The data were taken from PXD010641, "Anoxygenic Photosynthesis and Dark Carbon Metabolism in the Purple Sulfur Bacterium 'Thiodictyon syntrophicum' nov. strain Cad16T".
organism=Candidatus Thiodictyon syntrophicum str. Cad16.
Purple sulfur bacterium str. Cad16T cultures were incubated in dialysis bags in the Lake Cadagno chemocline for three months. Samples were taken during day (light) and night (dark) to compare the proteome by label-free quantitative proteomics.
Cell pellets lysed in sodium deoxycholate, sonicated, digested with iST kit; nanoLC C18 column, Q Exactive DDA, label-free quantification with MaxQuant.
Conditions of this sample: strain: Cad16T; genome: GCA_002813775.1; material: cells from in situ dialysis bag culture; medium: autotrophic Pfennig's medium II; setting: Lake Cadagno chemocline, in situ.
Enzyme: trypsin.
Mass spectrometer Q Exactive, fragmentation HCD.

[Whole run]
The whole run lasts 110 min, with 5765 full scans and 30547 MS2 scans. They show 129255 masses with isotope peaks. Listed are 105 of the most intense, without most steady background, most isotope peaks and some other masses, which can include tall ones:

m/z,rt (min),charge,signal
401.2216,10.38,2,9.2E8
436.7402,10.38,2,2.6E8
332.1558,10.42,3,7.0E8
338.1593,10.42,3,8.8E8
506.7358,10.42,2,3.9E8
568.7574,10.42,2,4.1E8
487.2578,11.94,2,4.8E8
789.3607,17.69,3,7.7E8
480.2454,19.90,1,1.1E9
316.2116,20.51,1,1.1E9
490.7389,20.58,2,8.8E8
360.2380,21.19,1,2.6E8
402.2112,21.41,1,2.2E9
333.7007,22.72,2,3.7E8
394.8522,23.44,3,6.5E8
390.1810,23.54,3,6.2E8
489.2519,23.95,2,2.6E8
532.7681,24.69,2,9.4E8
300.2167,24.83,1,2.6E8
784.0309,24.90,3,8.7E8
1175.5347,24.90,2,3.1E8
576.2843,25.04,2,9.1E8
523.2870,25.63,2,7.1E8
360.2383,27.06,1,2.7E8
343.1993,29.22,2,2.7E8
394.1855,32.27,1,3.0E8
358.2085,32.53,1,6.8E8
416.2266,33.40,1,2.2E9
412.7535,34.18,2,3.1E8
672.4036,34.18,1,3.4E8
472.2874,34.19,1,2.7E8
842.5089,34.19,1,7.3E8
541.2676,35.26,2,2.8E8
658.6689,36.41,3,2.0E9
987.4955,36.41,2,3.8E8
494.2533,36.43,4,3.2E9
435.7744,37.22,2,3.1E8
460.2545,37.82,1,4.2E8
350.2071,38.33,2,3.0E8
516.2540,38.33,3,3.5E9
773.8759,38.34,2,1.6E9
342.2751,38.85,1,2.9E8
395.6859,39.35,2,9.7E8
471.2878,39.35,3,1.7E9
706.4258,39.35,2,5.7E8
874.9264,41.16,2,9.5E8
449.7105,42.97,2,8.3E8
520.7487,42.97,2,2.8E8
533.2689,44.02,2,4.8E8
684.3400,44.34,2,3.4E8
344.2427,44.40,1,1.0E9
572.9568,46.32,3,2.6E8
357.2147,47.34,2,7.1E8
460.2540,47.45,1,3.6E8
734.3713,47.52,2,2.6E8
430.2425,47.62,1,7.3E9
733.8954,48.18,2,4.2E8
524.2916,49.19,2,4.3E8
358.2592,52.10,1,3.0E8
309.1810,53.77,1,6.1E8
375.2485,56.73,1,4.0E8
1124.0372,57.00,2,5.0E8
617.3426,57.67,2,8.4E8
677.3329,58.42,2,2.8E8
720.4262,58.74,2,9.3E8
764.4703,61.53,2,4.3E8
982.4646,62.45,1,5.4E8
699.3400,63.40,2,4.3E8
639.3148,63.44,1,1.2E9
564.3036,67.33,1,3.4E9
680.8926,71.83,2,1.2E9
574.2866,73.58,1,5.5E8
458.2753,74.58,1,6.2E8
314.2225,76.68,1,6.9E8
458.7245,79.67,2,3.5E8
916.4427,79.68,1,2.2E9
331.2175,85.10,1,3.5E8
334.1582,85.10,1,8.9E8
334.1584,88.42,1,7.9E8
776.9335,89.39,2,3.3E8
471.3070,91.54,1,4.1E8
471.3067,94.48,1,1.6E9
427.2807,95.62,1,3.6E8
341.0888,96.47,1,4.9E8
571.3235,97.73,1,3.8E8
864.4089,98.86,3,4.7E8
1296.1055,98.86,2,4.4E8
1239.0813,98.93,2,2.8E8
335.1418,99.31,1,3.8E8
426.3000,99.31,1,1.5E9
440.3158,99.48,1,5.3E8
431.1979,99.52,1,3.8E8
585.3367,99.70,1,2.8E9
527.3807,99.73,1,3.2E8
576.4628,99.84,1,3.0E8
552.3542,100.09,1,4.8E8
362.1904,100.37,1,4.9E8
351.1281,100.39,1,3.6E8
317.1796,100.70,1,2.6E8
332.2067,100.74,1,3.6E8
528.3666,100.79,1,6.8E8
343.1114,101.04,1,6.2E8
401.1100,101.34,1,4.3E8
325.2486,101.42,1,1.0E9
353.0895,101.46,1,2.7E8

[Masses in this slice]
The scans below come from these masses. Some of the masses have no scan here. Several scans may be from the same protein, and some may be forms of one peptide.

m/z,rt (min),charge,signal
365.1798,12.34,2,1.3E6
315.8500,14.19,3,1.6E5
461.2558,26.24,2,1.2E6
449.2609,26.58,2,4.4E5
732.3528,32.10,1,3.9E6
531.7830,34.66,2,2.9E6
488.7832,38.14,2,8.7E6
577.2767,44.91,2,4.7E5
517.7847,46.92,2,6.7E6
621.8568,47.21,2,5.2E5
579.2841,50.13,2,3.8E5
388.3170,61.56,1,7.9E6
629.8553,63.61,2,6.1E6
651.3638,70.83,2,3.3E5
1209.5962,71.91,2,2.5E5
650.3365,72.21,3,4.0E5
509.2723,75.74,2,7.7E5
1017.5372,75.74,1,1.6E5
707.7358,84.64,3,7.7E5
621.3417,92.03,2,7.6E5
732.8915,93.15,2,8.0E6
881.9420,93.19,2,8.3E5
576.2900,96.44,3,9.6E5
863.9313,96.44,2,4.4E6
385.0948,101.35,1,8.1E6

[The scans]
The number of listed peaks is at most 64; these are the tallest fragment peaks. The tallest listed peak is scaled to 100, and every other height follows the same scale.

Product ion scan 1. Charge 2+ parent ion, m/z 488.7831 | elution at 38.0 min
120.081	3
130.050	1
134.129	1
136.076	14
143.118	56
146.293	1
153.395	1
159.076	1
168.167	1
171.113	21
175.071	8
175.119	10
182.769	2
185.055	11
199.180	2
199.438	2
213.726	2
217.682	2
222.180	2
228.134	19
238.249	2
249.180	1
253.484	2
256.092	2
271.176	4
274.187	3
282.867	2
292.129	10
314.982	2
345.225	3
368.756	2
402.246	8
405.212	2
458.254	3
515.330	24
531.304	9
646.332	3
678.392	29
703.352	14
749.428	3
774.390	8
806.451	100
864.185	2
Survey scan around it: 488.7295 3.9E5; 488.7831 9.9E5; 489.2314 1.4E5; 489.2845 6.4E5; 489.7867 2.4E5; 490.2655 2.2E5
Peak labels: none made
Putative peptide: unassigned
A peptide near this m/z would explain some peaks: DSAGDWAVR (2+), giving 175.119: y1+ | 274.187: y2+ | 345.225: y3+ | 531.304: y4+ | 646.332: y5+ | 703.352: y6+ | 774.390: y7+

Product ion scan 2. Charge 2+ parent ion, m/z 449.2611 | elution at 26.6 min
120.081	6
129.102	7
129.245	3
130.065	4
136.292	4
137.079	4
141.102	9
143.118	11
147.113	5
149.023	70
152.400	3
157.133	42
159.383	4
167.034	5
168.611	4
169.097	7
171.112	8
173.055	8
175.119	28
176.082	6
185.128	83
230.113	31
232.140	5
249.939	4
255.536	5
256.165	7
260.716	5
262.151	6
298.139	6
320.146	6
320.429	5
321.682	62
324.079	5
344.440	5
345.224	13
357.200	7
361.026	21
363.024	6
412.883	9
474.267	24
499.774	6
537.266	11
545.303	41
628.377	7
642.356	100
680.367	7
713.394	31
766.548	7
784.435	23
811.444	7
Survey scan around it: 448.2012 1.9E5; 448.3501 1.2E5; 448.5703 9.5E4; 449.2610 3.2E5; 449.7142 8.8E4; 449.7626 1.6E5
Peak labels: 175.119: y1+ | 345.224: y3+ | 474.267: y4+ | 545.303: y5+ | 642.356: y6+ | 321.682: y6++ | 713.394: y7+ | 357.200: y7++ | 784.435: y8+ | 185.128: b2+ | 256.165: b3+ | 157.133: a2+ | 141.102: internal-AP-CO | 143.118: internal-VA-CO | 169.097: internal-AP | 171.112: internal-VA | 298.139: internal-PAE
Putative peptide: LAAPAEVAR
Confidence: 99%
Protein: Glutaminase (glsA, A0A2K8UAU4, Candidatus Thiodictyon)

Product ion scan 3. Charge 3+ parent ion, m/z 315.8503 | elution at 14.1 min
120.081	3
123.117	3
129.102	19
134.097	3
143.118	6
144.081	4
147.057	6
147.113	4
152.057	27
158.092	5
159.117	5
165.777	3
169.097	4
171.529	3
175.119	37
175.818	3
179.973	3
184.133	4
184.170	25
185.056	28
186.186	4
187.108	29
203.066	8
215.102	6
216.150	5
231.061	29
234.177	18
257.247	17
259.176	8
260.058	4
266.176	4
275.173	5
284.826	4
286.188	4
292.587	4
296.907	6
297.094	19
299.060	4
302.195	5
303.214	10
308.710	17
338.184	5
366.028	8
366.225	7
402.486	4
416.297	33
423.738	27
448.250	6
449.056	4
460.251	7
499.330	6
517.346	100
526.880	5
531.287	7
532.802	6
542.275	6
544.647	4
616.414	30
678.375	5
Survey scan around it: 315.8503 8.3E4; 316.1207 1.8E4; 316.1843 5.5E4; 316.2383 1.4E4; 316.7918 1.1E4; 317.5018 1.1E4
Peak labels: 175.119: y1+ | 303.214: y2+ | 416.297: y3+ | 517.346: y4+ | 259.176: y4++ | 616.414: y5+ | 308.710: y5++ | 366.225: y6++ | 423.738: y7++ | 215.102: b2+ | 158.092: y1-NH3+ | 286.188: y2-NH3+ | 499.330: y4-H2O+ | 187.108: a2+ | 203.066: internal-DD-CO | 231.061: internal-DD
Putative peptide: VDDVTLKR
Confidence: 99%
Protein: Phage tail protein (THSYN_15335, A0A2K8U9F4, Candidatus Thiodictyon)

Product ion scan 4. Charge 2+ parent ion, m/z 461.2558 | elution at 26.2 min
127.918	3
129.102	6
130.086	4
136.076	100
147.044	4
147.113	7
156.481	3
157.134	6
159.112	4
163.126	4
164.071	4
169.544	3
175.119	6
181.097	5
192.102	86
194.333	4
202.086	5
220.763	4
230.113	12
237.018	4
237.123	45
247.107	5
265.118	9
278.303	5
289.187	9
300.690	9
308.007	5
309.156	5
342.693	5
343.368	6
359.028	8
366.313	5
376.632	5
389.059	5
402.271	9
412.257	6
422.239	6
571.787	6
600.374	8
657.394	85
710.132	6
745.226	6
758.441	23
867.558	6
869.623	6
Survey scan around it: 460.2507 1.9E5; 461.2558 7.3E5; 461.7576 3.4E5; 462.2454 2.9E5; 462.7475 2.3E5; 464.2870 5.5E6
Peak labels: 147.113: y1+ | 289.187: y3+ | 402.271: y4+ | 600.374: y6+ | 300.690: y6++ | 657.394: y7+ | 758.441: y8+ | 265.118: b2+ | 129.102: y1-H2O+ | 130.086: y1-NH3+ | 247.107: b2-H2O+ | 237.123: a2+ | 136.076: immonium Y
Putative peptide: YTGPTLAAK
Confidence: 99%
Protein: Phage tail protein (THSYN_15335, A0A2K8U9F4, Candidatus Thiodictyon)

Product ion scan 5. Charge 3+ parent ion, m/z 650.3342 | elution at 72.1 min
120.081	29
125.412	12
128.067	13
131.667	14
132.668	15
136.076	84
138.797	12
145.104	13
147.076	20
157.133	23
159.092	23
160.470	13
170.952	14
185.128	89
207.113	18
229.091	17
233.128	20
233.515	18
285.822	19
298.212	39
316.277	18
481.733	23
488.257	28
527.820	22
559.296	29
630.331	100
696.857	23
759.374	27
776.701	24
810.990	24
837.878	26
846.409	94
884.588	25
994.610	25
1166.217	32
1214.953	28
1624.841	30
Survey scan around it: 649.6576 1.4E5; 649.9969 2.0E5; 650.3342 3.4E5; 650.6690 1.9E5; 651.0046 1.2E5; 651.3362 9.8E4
Peak labels: 488.257: y4+ | 559.296: y5+ | 630.331: y6+ | 759.374: y7+ | 846.409: y8+ | 185.128: b2+ | 298.212: b3+ | 157.133: a2+ | 136.076: immonium Y
Putative peptide: ALLIDDAVYQSEAAANQR selected as M+1
Confidence: 90%
Protein: Glutaminase (glsA, A0A2K8UAU4, Candidatus Thiodictyon)

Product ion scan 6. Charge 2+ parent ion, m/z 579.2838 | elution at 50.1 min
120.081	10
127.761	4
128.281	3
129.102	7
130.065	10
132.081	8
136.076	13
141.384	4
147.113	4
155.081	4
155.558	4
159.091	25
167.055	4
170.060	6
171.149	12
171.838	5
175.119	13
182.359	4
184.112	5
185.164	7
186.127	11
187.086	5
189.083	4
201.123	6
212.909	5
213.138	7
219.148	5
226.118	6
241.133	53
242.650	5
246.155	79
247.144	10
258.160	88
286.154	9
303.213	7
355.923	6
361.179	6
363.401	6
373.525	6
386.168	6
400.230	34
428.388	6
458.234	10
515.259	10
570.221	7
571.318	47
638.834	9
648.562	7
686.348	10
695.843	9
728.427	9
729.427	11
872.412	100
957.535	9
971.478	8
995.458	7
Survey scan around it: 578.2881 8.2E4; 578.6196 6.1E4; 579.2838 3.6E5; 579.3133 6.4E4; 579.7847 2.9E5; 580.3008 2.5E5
Peak labels: 175.119: y1+ | 246.155: y2+ | 361.179: y3+ | 458.234: y4+ | 571.318: y5+ | 686.348: y6+ | 872.412: y8+ | 971.478: y9+ | 286.154: b2+ | 258.160: a2+ | 159.091: immonium W
Putative peptide: WVGEDLPDAR
Confidence: 99%
Protein: Peptidase (THSYN_13490, A0A2K8U8F0, Candidatus Thiodictyon)

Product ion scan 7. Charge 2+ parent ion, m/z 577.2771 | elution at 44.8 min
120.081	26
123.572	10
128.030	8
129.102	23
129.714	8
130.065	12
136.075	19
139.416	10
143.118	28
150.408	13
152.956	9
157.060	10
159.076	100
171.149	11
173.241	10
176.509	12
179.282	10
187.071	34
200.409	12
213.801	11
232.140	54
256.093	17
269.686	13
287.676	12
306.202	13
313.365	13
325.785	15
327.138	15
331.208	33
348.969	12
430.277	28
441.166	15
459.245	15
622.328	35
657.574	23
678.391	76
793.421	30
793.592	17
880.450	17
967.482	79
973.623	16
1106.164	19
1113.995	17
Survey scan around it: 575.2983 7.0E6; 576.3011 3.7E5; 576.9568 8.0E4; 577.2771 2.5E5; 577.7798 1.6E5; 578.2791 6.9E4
Peak labels: 232.140: y2+ | 331.208: y3+ | 430.277: y4+ | 678.391: y6+ | 793.421: y7+ | 880.450: y8+ | 967.482: y9+ | 187.071: b2+ | 256.093: b3-H2O+ | 159.076: a2+ | 120.081: immonium F
Putative peptide: DASSDTFVVGR
Confidence: 99%
Protein: Poly-beta-hydroxybutyrate polymerase (THSYN_28140, A0A2K8UFX5, Candidatus Thiodictyon)

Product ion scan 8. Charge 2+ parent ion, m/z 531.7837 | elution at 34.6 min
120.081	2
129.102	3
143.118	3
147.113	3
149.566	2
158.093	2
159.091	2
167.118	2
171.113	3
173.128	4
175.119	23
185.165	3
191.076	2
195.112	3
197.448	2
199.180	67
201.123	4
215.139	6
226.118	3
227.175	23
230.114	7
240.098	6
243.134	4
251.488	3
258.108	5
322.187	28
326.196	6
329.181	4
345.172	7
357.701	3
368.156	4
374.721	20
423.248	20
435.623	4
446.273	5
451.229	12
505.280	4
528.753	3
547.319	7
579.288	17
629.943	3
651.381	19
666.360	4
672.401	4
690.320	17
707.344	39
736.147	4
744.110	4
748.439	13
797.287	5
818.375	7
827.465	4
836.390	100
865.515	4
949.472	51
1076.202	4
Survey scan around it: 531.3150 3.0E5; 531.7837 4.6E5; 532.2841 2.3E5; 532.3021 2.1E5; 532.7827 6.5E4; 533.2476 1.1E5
Peak labels: 175.119: y1+ | 322.187: y2+ | 451.229: y3+ | 579.288: y4+ | 707.344: y5+ | 836.390: y6+ | 949.472: y7+ | 227.175: b2+ | 158.093: y1-NH3+ | 690.320: y5-NH3+ | 345.172: y5-H2O++ | 818.375: y6-H2O+ | 199.180: a2+ | 215.139: internal-LE-CO | 230.114: internal-EQ-CO | 240.098: internal-EQ-H2O | 243.134: internal-LE | 258.108: internal-EQ | 120.081: immonium F
Putative peptide: ILEQQEFR
Confidence: 99%
Protein: (4Fe-4S)-binding protein (THSYN_19125, A0A2K8UB86, Candidatus Thiodictyon)

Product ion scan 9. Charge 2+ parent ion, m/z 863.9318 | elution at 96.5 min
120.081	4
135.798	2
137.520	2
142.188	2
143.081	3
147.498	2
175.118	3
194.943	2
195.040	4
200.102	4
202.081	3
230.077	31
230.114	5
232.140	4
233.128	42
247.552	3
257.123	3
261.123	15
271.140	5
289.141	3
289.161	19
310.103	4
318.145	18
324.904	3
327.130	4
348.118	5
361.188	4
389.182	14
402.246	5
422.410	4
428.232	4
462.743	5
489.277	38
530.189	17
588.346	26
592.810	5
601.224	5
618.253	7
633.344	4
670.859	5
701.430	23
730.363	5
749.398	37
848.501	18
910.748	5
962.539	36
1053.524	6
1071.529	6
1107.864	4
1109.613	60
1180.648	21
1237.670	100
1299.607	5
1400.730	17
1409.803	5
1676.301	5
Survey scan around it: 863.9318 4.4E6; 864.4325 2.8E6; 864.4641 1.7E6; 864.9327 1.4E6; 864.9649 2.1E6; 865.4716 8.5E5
Peak labels: 175.118: y1+ | 232.140: y2+ | 289.161: y3+ | 402.246: y4+ | 489.277: y5+ | 588.346: y6+ | 701.430: y7+ | 848.501: y8+ | 962.539: y9+ | 1109.613: y10+ | 1180.648: y11+ | 1237.670: y12+ | 1400.730: y13+ | 749.398: y14++ | 230.077: b2+ | 327.130: b3+ | 618.253: b6+ | 310.103: b3-NH3+ | 530.189: b5-NH3+ | 601.224: b6-NH3+ | 202.081: a2+ | 233.128: internal-PY-CO | 261.123: internal-PY | 318.145: internal-PYG | 389.182: internal-PYGA | 120.081: immonium F
Putative peptide: DNPYGAFNFLVSLGGR
Confidence: 99%
Protein: Phage tail protein (THSYN_15335, A0A2K8U9F4, Candidatus Thiodictyon)

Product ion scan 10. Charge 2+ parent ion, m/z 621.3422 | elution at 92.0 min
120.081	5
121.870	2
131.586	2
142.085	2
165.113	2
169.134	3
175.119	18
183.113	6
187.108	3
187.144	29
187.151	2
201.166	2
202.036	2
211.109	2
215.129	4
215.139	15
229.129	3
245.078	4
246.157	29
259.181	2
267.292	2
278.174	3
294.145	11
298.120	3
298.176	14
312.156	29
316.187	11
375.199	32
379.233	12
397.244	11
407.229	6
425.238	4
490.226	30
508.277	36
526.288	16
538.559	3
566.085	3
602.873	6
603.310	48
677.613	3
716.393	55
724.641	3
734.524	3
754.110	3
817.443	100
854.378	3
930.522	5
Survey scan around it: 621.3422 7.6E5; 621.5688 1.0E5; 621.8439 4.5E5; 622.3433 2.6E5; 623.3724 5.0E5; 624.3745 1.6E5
Peak labels: 175.119: y1+ | 246.157: y2+ | 375.199: y3+ | 490.226: y4+ | 603.310: y5+ | 716.393: y6+ | 817.443: y7+ | 930.522: y8+ | 211.109: b2+ | 312.156: b3+ | 425.238: b4+ | 526.288: b5+ | 229.129: y2-NH3+ | 294.145: b3-H2O+ | 407.229: b4-H2O+ | 508.277: b5-H2O+ | 183.113: a2+ | 397.244: a4+ | 187.144: internal-TI-CO | 215.139: internal-TI | 245.078: internal-DE | 298.176: internal-TIT-H2O | 316.187: internal-TIT
Putative peptide: [-17.0265]-QVTITLLDEAR
Confidence: 99%
Protein: Phage tail protein (THSYN_15335, A0A2K8U9F4, Candidatus Thiodictyon)

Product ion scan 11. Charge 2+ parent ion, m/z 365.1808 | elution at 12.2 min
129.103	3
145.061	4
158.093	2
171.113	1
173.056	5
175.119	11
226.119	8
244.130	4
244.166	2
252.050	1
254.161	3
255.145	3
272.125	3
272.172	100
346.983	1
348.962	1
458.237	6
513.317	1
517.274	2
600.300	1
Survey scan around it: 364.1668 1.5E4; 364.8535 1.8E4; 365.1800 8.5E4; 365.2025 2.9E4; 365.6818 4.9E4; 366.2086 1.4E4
Peak labels: 175.119: y1+ | 272.172: y2+ | 458.237: y4+ | 173.056: b2+ | 272.125: b3+ | 158.093: y1-NH3+ | 254.161: y2-H2O+ | 255.145: y2-NH3+ | 145.061: a2+ | 244.130: a3+ | 171.113: internal-VA
Putative peptide: DGVADPR
Confidence: 98%
Protein: Phage tail protein (THSYN_15335, A0A2K8U9F4, Candidatus Thiodictyon)

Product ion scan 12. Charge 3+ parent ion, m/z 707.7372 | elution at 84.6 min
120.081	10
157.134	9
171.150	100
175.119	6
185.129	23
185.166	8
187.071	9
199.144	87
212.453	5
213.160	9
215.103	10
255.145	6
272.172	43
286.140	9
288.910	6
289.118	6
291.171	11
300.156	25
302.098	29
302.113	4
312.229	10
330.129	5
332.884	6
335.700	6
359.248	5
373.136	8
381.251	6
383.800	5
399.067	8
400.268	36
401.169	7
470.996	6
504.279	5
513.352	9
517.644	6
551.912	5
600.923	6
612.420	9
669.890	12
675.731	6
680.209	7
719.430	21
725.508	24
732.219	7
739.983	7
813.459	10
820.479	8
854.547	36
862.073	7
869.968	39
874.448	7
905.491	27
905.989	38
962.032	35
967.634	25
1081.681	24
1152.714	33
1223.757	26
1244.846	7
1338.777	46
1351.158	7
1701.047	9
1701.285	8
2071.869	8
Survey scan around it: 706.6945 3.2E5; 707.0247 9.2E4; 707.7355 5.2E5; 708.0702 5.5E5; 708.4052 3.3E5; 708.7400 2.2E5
Peak labels: 175.119: y1+ | 272.172: y2+ | 400.268: y3+ | 513.352: y4+ | 612.420: y5+ | 725.508: y6+ | 854.547: y7+ | 967.634: y8+ | 1081.681: y9+ | 1152.714: y10+ | 1223.757: y11+ | 1338.777: y12+ | 669.890: y12++ | 719.430: y13++ | 869.968: y16++ | 905.491: y17++ | 962.032: y18++ | 199.144: b2+ | 312.229: b3+ | 255.145: y2-NH3+ | 171.150: a2+ | 157.134: internal-LA-CO | 185.129: internal-LA | 185.166: internal-VL-CO | 187.071: internal-AD | 213.160: internal-VL | 215.103: internal-DV | 286.140: internal-ADV | 300.156: internal-LAD | 302.098: internal-DAD | 330.129: internal-DVD | 373.136: internal-ADAD | 401.169: internal-DADV | 905.989: y17++ iso1
Putative peptide: VVLADADVDAANLELVLKPR
Confidence: 99%
Protein: (4Fe-4S)-binding protein (THSYN_19125, A0A2K8UB86, Candidatus Thiodictyon)

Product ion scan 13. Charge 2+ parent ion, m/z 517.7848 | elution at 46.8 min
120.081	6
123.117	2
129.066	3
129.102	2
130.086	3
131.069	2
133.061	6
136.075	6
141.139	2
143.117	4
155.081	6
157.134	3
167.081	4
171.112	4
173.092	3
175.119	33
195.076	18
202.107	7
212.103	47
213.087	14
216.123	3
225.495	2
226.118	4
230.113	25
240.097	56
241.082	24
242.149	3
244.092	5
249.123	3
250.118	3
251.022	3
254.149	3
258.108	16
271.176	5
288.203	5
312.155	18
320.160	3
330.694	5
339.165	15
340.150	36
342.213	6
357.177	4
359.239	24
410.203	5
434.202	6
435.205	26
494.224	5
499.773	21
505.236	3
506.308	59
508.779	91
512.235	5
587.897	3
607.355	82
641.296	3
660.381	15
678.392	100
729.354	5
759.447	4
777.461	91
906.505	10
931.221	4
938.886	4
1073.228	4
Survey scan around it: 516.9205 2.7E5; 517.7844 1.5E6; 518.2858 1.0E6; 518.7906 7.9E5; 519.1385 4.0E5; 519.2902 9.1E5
Peak labels: 175.119: y1+ | 288.203: y2+ | 359.239: y3+ | 506.308: y4+ | 607.355: y5+ | 678.392: y6+ | 777.461: y7+ | 906.505: y8+ | 258.108: b2+ | 357.177: b3+ | 271.176: y2-NH3+ | 342.213: y3-NH3+ | 660.381: y6-H2O+ | 330.694: y6-H2O++ | 759.447: y7-H2O+ | 240.097: b2-H2O+ | 241.082: b2-NH3+ | 339.165: b3-H2O+ | 340.150: b3-NH3+ | 410.203: b4-H2O+ | 512.235: b5-NH3+ | 729.354: b7-H2O+ | 230.113: a2+ | 508.779: prec-H2O++ | 143.117: internal-VA-CO | 155.081: internal-AT-H2O | 171.112: internal-VA | 173.092: internal-AT | 249.123: internal-TF | 320.160: internal-ATF | 120.081: immonium F
Putative peptide: QEVATFALR
Confidence: 99%
Protein: Phage tail protein (THSYN_15335, A0A2K8U9F4, Candidatus Thiodictyon)

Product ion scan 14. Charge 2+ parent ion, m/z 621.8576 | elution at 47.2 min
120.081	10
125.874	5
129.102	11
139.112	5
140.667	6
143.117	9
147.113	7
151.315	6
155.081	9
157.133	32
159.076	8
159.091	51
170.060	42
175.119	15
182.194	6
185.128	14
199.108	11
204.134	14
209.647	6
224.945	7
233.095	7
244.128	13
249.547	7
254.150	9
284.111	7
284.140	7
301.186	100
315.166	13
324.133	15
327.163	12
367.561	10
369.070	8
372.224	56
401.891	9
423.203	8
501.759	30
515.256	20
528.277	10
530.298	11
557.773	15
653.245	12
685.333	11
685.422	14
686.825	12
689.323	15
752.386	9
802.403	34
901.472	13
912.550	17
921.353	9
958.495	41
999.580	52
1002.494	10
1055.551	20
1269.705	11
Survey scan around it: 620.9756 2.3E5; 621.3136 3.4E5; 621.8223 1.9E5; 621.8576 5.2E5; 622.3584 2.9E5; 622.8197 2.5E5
Peak labels: 147.113: y1+ | 204.134: y2+ | 301.186: y3+ | 372.224: y4+ | 685.422: y7+ | 912.550: y10+ | 999.580: y11+ | 244.128: b3+ | 129.102: y1-H2O+ | 315.166: internal-SGGL
Putative peptide: SGVSGGLITVAPGK
Confidence: 99%
Protein: Glutaminase (glsA, A0A2K8UAU4, Candidatus Thiodictyon)

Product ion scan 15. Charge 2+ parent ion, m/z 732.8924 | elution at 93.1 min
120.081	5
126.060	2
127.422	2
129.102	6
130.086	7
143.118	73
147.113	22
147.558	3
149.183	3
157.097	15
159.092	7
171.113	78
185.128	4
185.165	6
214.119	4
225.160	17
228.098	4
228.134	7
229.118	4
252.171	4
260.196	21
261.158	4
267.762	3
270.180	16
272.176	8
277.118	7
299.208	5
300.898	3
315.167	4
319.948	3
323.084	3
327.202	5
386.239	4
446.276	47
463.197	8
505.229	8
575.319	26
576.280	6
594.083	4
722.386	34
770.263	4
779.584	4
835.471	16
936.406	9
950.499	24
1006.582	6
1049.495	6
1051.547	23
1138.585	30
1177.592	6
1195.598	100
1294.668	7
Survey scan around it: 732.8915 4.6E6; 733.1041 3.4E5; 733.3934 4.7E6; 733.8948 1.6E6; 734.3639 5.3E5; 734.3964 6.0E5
Peak labels: 147.113: y1+ | 260.196: y2+ | 446.276: y3+ | 575.319: y4+ | 722.386: y5+ | 835.471: y6+ | 950.499: y7+ | 1051.547: y8+ | 1138.585: y9+ | 1195.598: y10+ | 1294.668: y11+ | 171.113: b2+ | 270.180: b3+ | 327.202: b4+ | 129.102: y1-H2O+ | 130.086: y1-NH3+ | 1177.592: y10-H2O+ | 252.171: b3-H2O+ | 143.118: a2+ | 299.208: a4+ | 157.097: internal-VG | 229.118: internal-DI | 261.158: internal-IF | 277.118: internal-FE | 463.197: internal-FEW | 505.229: internal-DIFE | 576.280: internal-IFEW | 120.081: immonium F | 159.092: immonium W
Putative peptide: GLVGSTDIFEWIK
Confidence: 99%
Protein: Phage tail protein (THSYN_15335, A0A2K8U9F4, Candidatus Thiodictyon)

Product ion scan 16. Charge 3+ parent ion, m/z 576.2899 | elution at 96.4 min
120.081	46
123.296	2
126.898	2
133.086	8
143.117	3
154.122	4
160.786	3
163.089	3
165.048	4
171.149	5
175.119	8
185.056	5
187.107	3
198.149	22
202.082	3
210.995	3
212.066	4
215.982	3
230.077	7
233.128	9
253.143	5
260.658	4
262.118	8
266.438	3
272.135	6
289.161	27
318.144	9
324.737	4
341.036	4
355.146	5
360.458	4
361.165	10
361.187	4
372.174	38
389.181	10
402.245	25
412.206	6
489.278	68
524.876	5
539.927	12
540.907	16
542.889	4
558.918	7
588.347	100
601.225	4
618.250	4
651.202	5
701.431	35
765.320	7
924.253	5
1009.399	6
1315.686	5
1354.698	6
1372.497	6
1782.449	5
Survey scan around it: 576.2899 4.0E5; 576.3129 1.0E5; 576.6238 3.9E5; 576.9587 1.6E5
Same neutral mass as scan 9, in a different charge state and at about the same time. Recurring here: that scan's b2+, b6+, y1+, y3+, y4+, y5+, y6+ and y7+.
Peak labels: 175.119: y1+ | 289.161: y3+ | 402.245: y4+ | 489.278: y5+ | 588.347: y6+ | 701.431: y7+ | 230.077: b2+ | 618.250: b6+ | 765.320: b7+ | 272.135: y3-NH3+ | 212.066: b2-H2O+ | 601.225: b6-NH3+ | 1009.399: b9-NH3+ | 202.082: a2+ | 187.107: internal-VS | 262.118: internal-FN | 318.144: internal-PYG | 389.181: internal-PYGA | 120.081: immonium F
Putative peptide: DNPYGAFNFLVSLGGR
Confidence: 99%
Protein: Phage tail protein (THSYN_15335, A0A2K8U9F4, Candidatus Thiodictyon)

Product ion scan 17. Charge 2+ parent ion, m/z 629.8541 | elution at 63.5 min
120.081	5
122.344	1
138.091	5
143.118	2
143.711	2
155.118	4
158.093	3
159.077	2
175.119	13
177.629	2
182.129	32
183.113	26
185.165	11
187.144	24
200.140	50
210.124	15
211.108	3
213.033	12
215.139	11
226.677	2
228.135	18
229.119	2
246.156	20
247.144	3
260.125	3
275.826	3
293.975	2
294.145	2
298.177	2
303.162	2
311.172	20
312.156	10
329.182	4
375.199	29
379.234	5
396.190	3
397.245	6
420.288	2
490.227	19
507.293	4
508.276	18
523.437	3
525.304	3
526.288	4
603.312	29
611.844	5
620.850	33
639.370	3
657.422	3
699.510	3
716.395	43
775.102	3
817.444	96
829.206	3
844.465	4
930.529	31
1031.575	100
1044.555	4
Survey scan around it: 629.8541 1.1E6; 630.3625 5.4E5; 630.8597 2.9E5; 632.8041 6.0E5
Against scan 10, this peptide measures about 17.02 Da heavier. The peaks in common include that scan's y1+, y2+, y3+, y4+, y5+, y6+, y7+ and y8+. Shifted by that mass: that scan's b2+ to 228.135, b3+ to 329.182.
Peak labels: 175.119: y1+ | 246.156: y2+ | 375.199: y3+ | 490.227: y4+ | 603.312: y5+ | 716.395: y6+ | 817.444: y7+ | 930.529: y8+ | 1031.575: y9+ | 228.135: b2+ | 329.182: b3+ | 158.093: y1-NH3+ | 210.124: b2-H2O+ | 211.108: b2-NH3+ | 311.172: b3-H2O+ | 312.156: b3-NH3+ | 525.304: b5-H2O+ | 526.288: b5-NH3+ | 639.370: b6-NH3+ | 200.140: a2+ | 620.850: prec-H2O++ | 187.144: internal-TI-CO | 215.139: internal-TI | 229.119: internal-LD
Putative peptide: QVTITLLDEAR
Confidence: 99%
Protein: Phage tail protein (THSYN_15335, A0A2K8U9F4, Candidatus Thiodictyon)

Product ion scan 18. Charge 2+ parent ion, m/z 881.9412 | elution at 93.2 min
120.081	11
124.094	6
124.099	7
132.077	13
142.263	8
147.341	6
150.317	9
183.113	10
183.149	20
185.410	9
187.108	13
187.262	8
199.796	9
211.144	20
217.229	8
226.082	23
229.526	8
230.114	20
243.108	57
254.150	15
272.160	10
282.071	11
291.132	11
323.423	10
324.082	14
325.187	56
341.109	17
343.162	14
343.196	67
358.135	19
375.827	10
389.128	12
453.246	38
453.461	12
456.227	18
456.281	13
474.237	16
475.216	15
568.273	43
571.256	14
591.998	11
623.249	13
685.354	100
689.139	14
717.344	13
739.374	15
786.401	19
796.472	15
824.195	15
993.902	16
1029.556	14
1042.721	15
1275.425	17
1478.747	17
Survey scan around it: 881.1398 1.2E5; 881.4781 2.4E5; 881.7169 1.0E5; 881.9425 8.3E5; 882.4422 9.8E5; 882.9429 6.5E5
Peak labels: 475.216: y4+ | 685.354: y6+ | 786.401: y7+ | 272.160: b3+ | 343.196: b4+ | 456.281: b5+ | 343.162: y3-H2O+ | 183.113: b2-H2O+ | 254.150: b3-H2O+ | 325.187: b4-H2O+ | 230.114: internal-SAA | 358.135: internal-NQD | 453.246: internal-PINQ | 568.273: internal-PINQD | 120.081: immonium F
Putative peptide: ISAALMNFETPINQDV
Confidence: 90%
Protein: (4Fe-4S)-binding protein (THSYN_19125, A0A2K8UB86, Candidatus Thiodictyon)

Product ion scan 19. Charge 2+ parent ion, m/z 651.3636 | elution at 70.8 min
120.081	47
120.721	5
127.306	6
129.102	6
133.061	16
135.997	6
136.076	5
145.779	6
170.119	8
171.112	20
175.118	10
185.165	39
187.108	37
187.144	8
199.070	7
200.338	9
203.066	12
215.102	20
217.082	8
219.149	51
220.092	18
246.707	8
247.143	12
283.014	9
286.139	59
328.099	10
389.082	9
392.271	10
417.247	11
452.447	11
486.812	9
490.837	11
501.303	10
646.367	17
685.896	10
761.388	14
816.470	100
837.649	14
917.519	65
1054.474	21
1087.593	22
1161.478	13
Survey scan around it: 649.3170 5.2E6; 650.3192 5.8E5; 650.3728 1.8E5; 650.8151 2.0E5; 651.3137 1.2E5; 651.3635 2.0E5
Peak labels: 175.118: y1+ | 816.470: y7+ | 917.519: y8+ | 215.102: b2+ | 286.139: b3+ | 187.108: a2+ | 171.112: internal-VA | 120.081: immonium F
Putative peptide: DVAVTPGQVIFR
Confidence: 75%
Protein: Poly-beta-hydroxybutyrate polymerase (THSYN_28140, A0A2K8UFX5, Candidatus Thiodictyon), if the peptide is right

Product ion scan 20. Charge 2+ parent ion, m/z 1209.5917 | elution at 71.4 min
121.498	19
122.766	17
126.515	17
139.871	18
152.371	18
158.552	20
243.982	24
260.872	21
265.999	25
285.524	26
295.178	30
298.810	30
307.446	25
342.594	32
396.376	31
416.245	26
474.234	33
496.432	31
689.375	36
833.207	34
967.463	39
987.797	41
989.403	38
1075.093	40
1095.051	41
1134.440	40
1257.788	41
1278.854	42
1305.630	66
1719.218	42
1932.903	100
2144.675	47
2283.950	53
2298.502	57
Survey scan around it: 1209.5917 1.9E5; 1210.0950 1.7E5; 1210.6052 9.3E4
Peak labels: none made
Putative peptide: unidentified

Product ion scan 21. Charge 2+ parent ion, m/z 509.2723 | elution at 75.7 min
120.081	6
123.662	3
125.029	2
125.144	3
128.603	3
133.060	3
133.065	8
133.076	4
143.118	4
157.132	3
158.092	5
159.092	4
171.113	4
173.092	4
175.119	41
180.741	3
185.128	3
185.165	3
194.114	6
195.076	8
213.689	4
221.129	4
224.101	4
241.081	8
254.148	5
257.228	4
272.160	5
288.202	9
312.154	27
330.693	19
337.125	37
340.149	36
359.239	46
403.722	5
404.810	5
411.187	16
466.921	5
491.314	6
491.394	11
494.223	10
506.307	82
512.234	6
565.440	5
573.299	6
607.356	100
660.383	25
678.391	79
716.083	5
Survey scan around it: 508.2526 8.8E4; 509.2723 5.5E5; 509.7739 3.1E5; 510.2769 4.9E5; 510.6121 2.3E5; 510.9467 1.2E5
Relative to scan 13, the neutral mass is about 17.03 Da lighter. Shared peaks include that scan's y1+, y2+, y3+, y4+, y5+ and y6+. Moved by the same mass: scan 13's b2+ to 241.081, b3+ to 340.149.
Peak labels: 175.119: y1+ | 288.202: y2+ | 359.239: y3+ | 506.307: y4+ | 607.356: y5+ | 678.391: y6+ | 241.081: b2+ | 340.149: b3+ | 411.187: b4+ | 512.234: b5+ | 158.092: y1-NH3+ | 660.383: y6-H2O+ | 330.693: y6-H2O++ | 494.223: b5-H2O+ | 312.154: a3+ | 143.118: internal-VA-CO | 157.132: internal-AL-CO | 171.113: internal-VA | 173.092: internal-AT | 185.128: internal-AL | 254.148: internal-VAT-H2O | 272.160: internal-VAT | 120.081: immonium F
Putative peptide: [-17.0265]-QEVATFALR
Confidence: 99%
Protein: Phage tail protein (THSYN_15335, A0A2K8U9F4, Candidatus Thiodictyon)

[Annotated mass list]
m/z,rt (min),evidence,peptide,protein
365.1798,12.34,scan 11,DGVADPR,Phage tail protein (A0A2K8U9F4)
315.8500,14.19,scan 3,VDDVTLKR,Phage tail protein (A0A2K8U9F4)
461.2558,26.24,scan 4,YTGPTLAAK,Phage tail protein (A0A2K8U9F4)
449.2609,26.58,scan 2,LAAPAEVAR,glsA
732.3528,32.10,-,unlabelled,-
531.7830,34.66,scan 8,ILEQQEFR,(4Fe-4S)-binding protein (A0A2K8UB86)
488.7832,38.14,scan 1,unlabelled,-
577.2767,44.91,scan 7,DASSDTFVVGR,Poly-beta-hydroxybutyrate polymerase (A0A2K8UFX5)
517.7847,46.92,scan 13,QEVATFALR,Phage tail protein (A0A2K8U9F4)
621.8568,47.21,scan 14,SGVSGGLITVAPGK,glsA
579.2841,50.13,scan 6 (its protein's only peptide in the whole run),WVGEDLPDAR,Peptidase (A0A2K8U8F0) (rests on one peptide)
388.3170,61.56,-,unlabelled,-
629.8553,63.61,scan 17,QVTITLLDEAR,Phage tail protein (A0A2K8U9F4)
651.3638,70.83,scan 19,DVAVTPGQVIFR (uncertain),"Poly-beta-hydroxybutyrate polymerase (A0A2K8UFX5), if the peptide is right"
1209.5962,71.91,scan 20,unlabelled,-
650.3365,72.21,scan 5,ALLIDDAVYQSEAAANQR selected as M+1,glsA
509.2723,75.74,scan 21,[-17.0265]-QEVATFALR,Phage tail protein (A0A2K8U9F4)
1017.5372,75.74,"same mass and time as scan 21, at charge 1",[-17.0265]-QEVATFALR,Phage tail protein (A0A2K8U9F4)
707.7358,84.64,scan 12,VVLADADVDAANLELVLKPR,(4Fe-4S)-binding protein (A0A2K8UB86)
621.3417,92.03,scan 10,[-17.0265]-QVTITLLDEAR,Phage tail protein (A0A2K8U9F4)
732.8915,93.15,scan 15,GLVGSTDIFEWIK,Phage tail protein (A0A2K8U9F4)
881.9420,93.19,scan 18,ISAALMNFETPINQDV,(4Fe-4S)-binding protein (A0A2K8UB86)
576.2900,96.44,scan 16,DNPYGAFNFLVSLGGR,Phage tail protein (A0A2K8U9F4)
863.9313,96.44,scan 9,DNPYGAFNFLVSLGGR,Phage tail protein (A0A2K8U9F4)
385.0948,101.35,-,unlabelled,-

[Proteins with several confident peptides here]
- Scans 2, 5 and 14: 3 peptides of Glutaminase (glsA, A0A2K8UAU4, Candidatus Thiodictyon). These scans cover residues 12-20, 161-178 and 271-284 of its 331 residues.
- Scans 3, 4, 9, 10, 11, 13, 15, 16, 17 and 21: 7 peptides of Phage tail protein (THSYN_15335, A0A2K8U9F4, Candidatus Thiodictyon). These scans cover residues 6-21, 68-88, 92-118 and 125-133 of its 153 residues.
- Scans 8, 12 and 18: 3 peptides of (4Fe-4S)-binding protein (THSYN_19125, A0A2K8UB86, Candidatus Thiodictyon). These scans cover residues 35-62 and 291-306 of its 306 residues.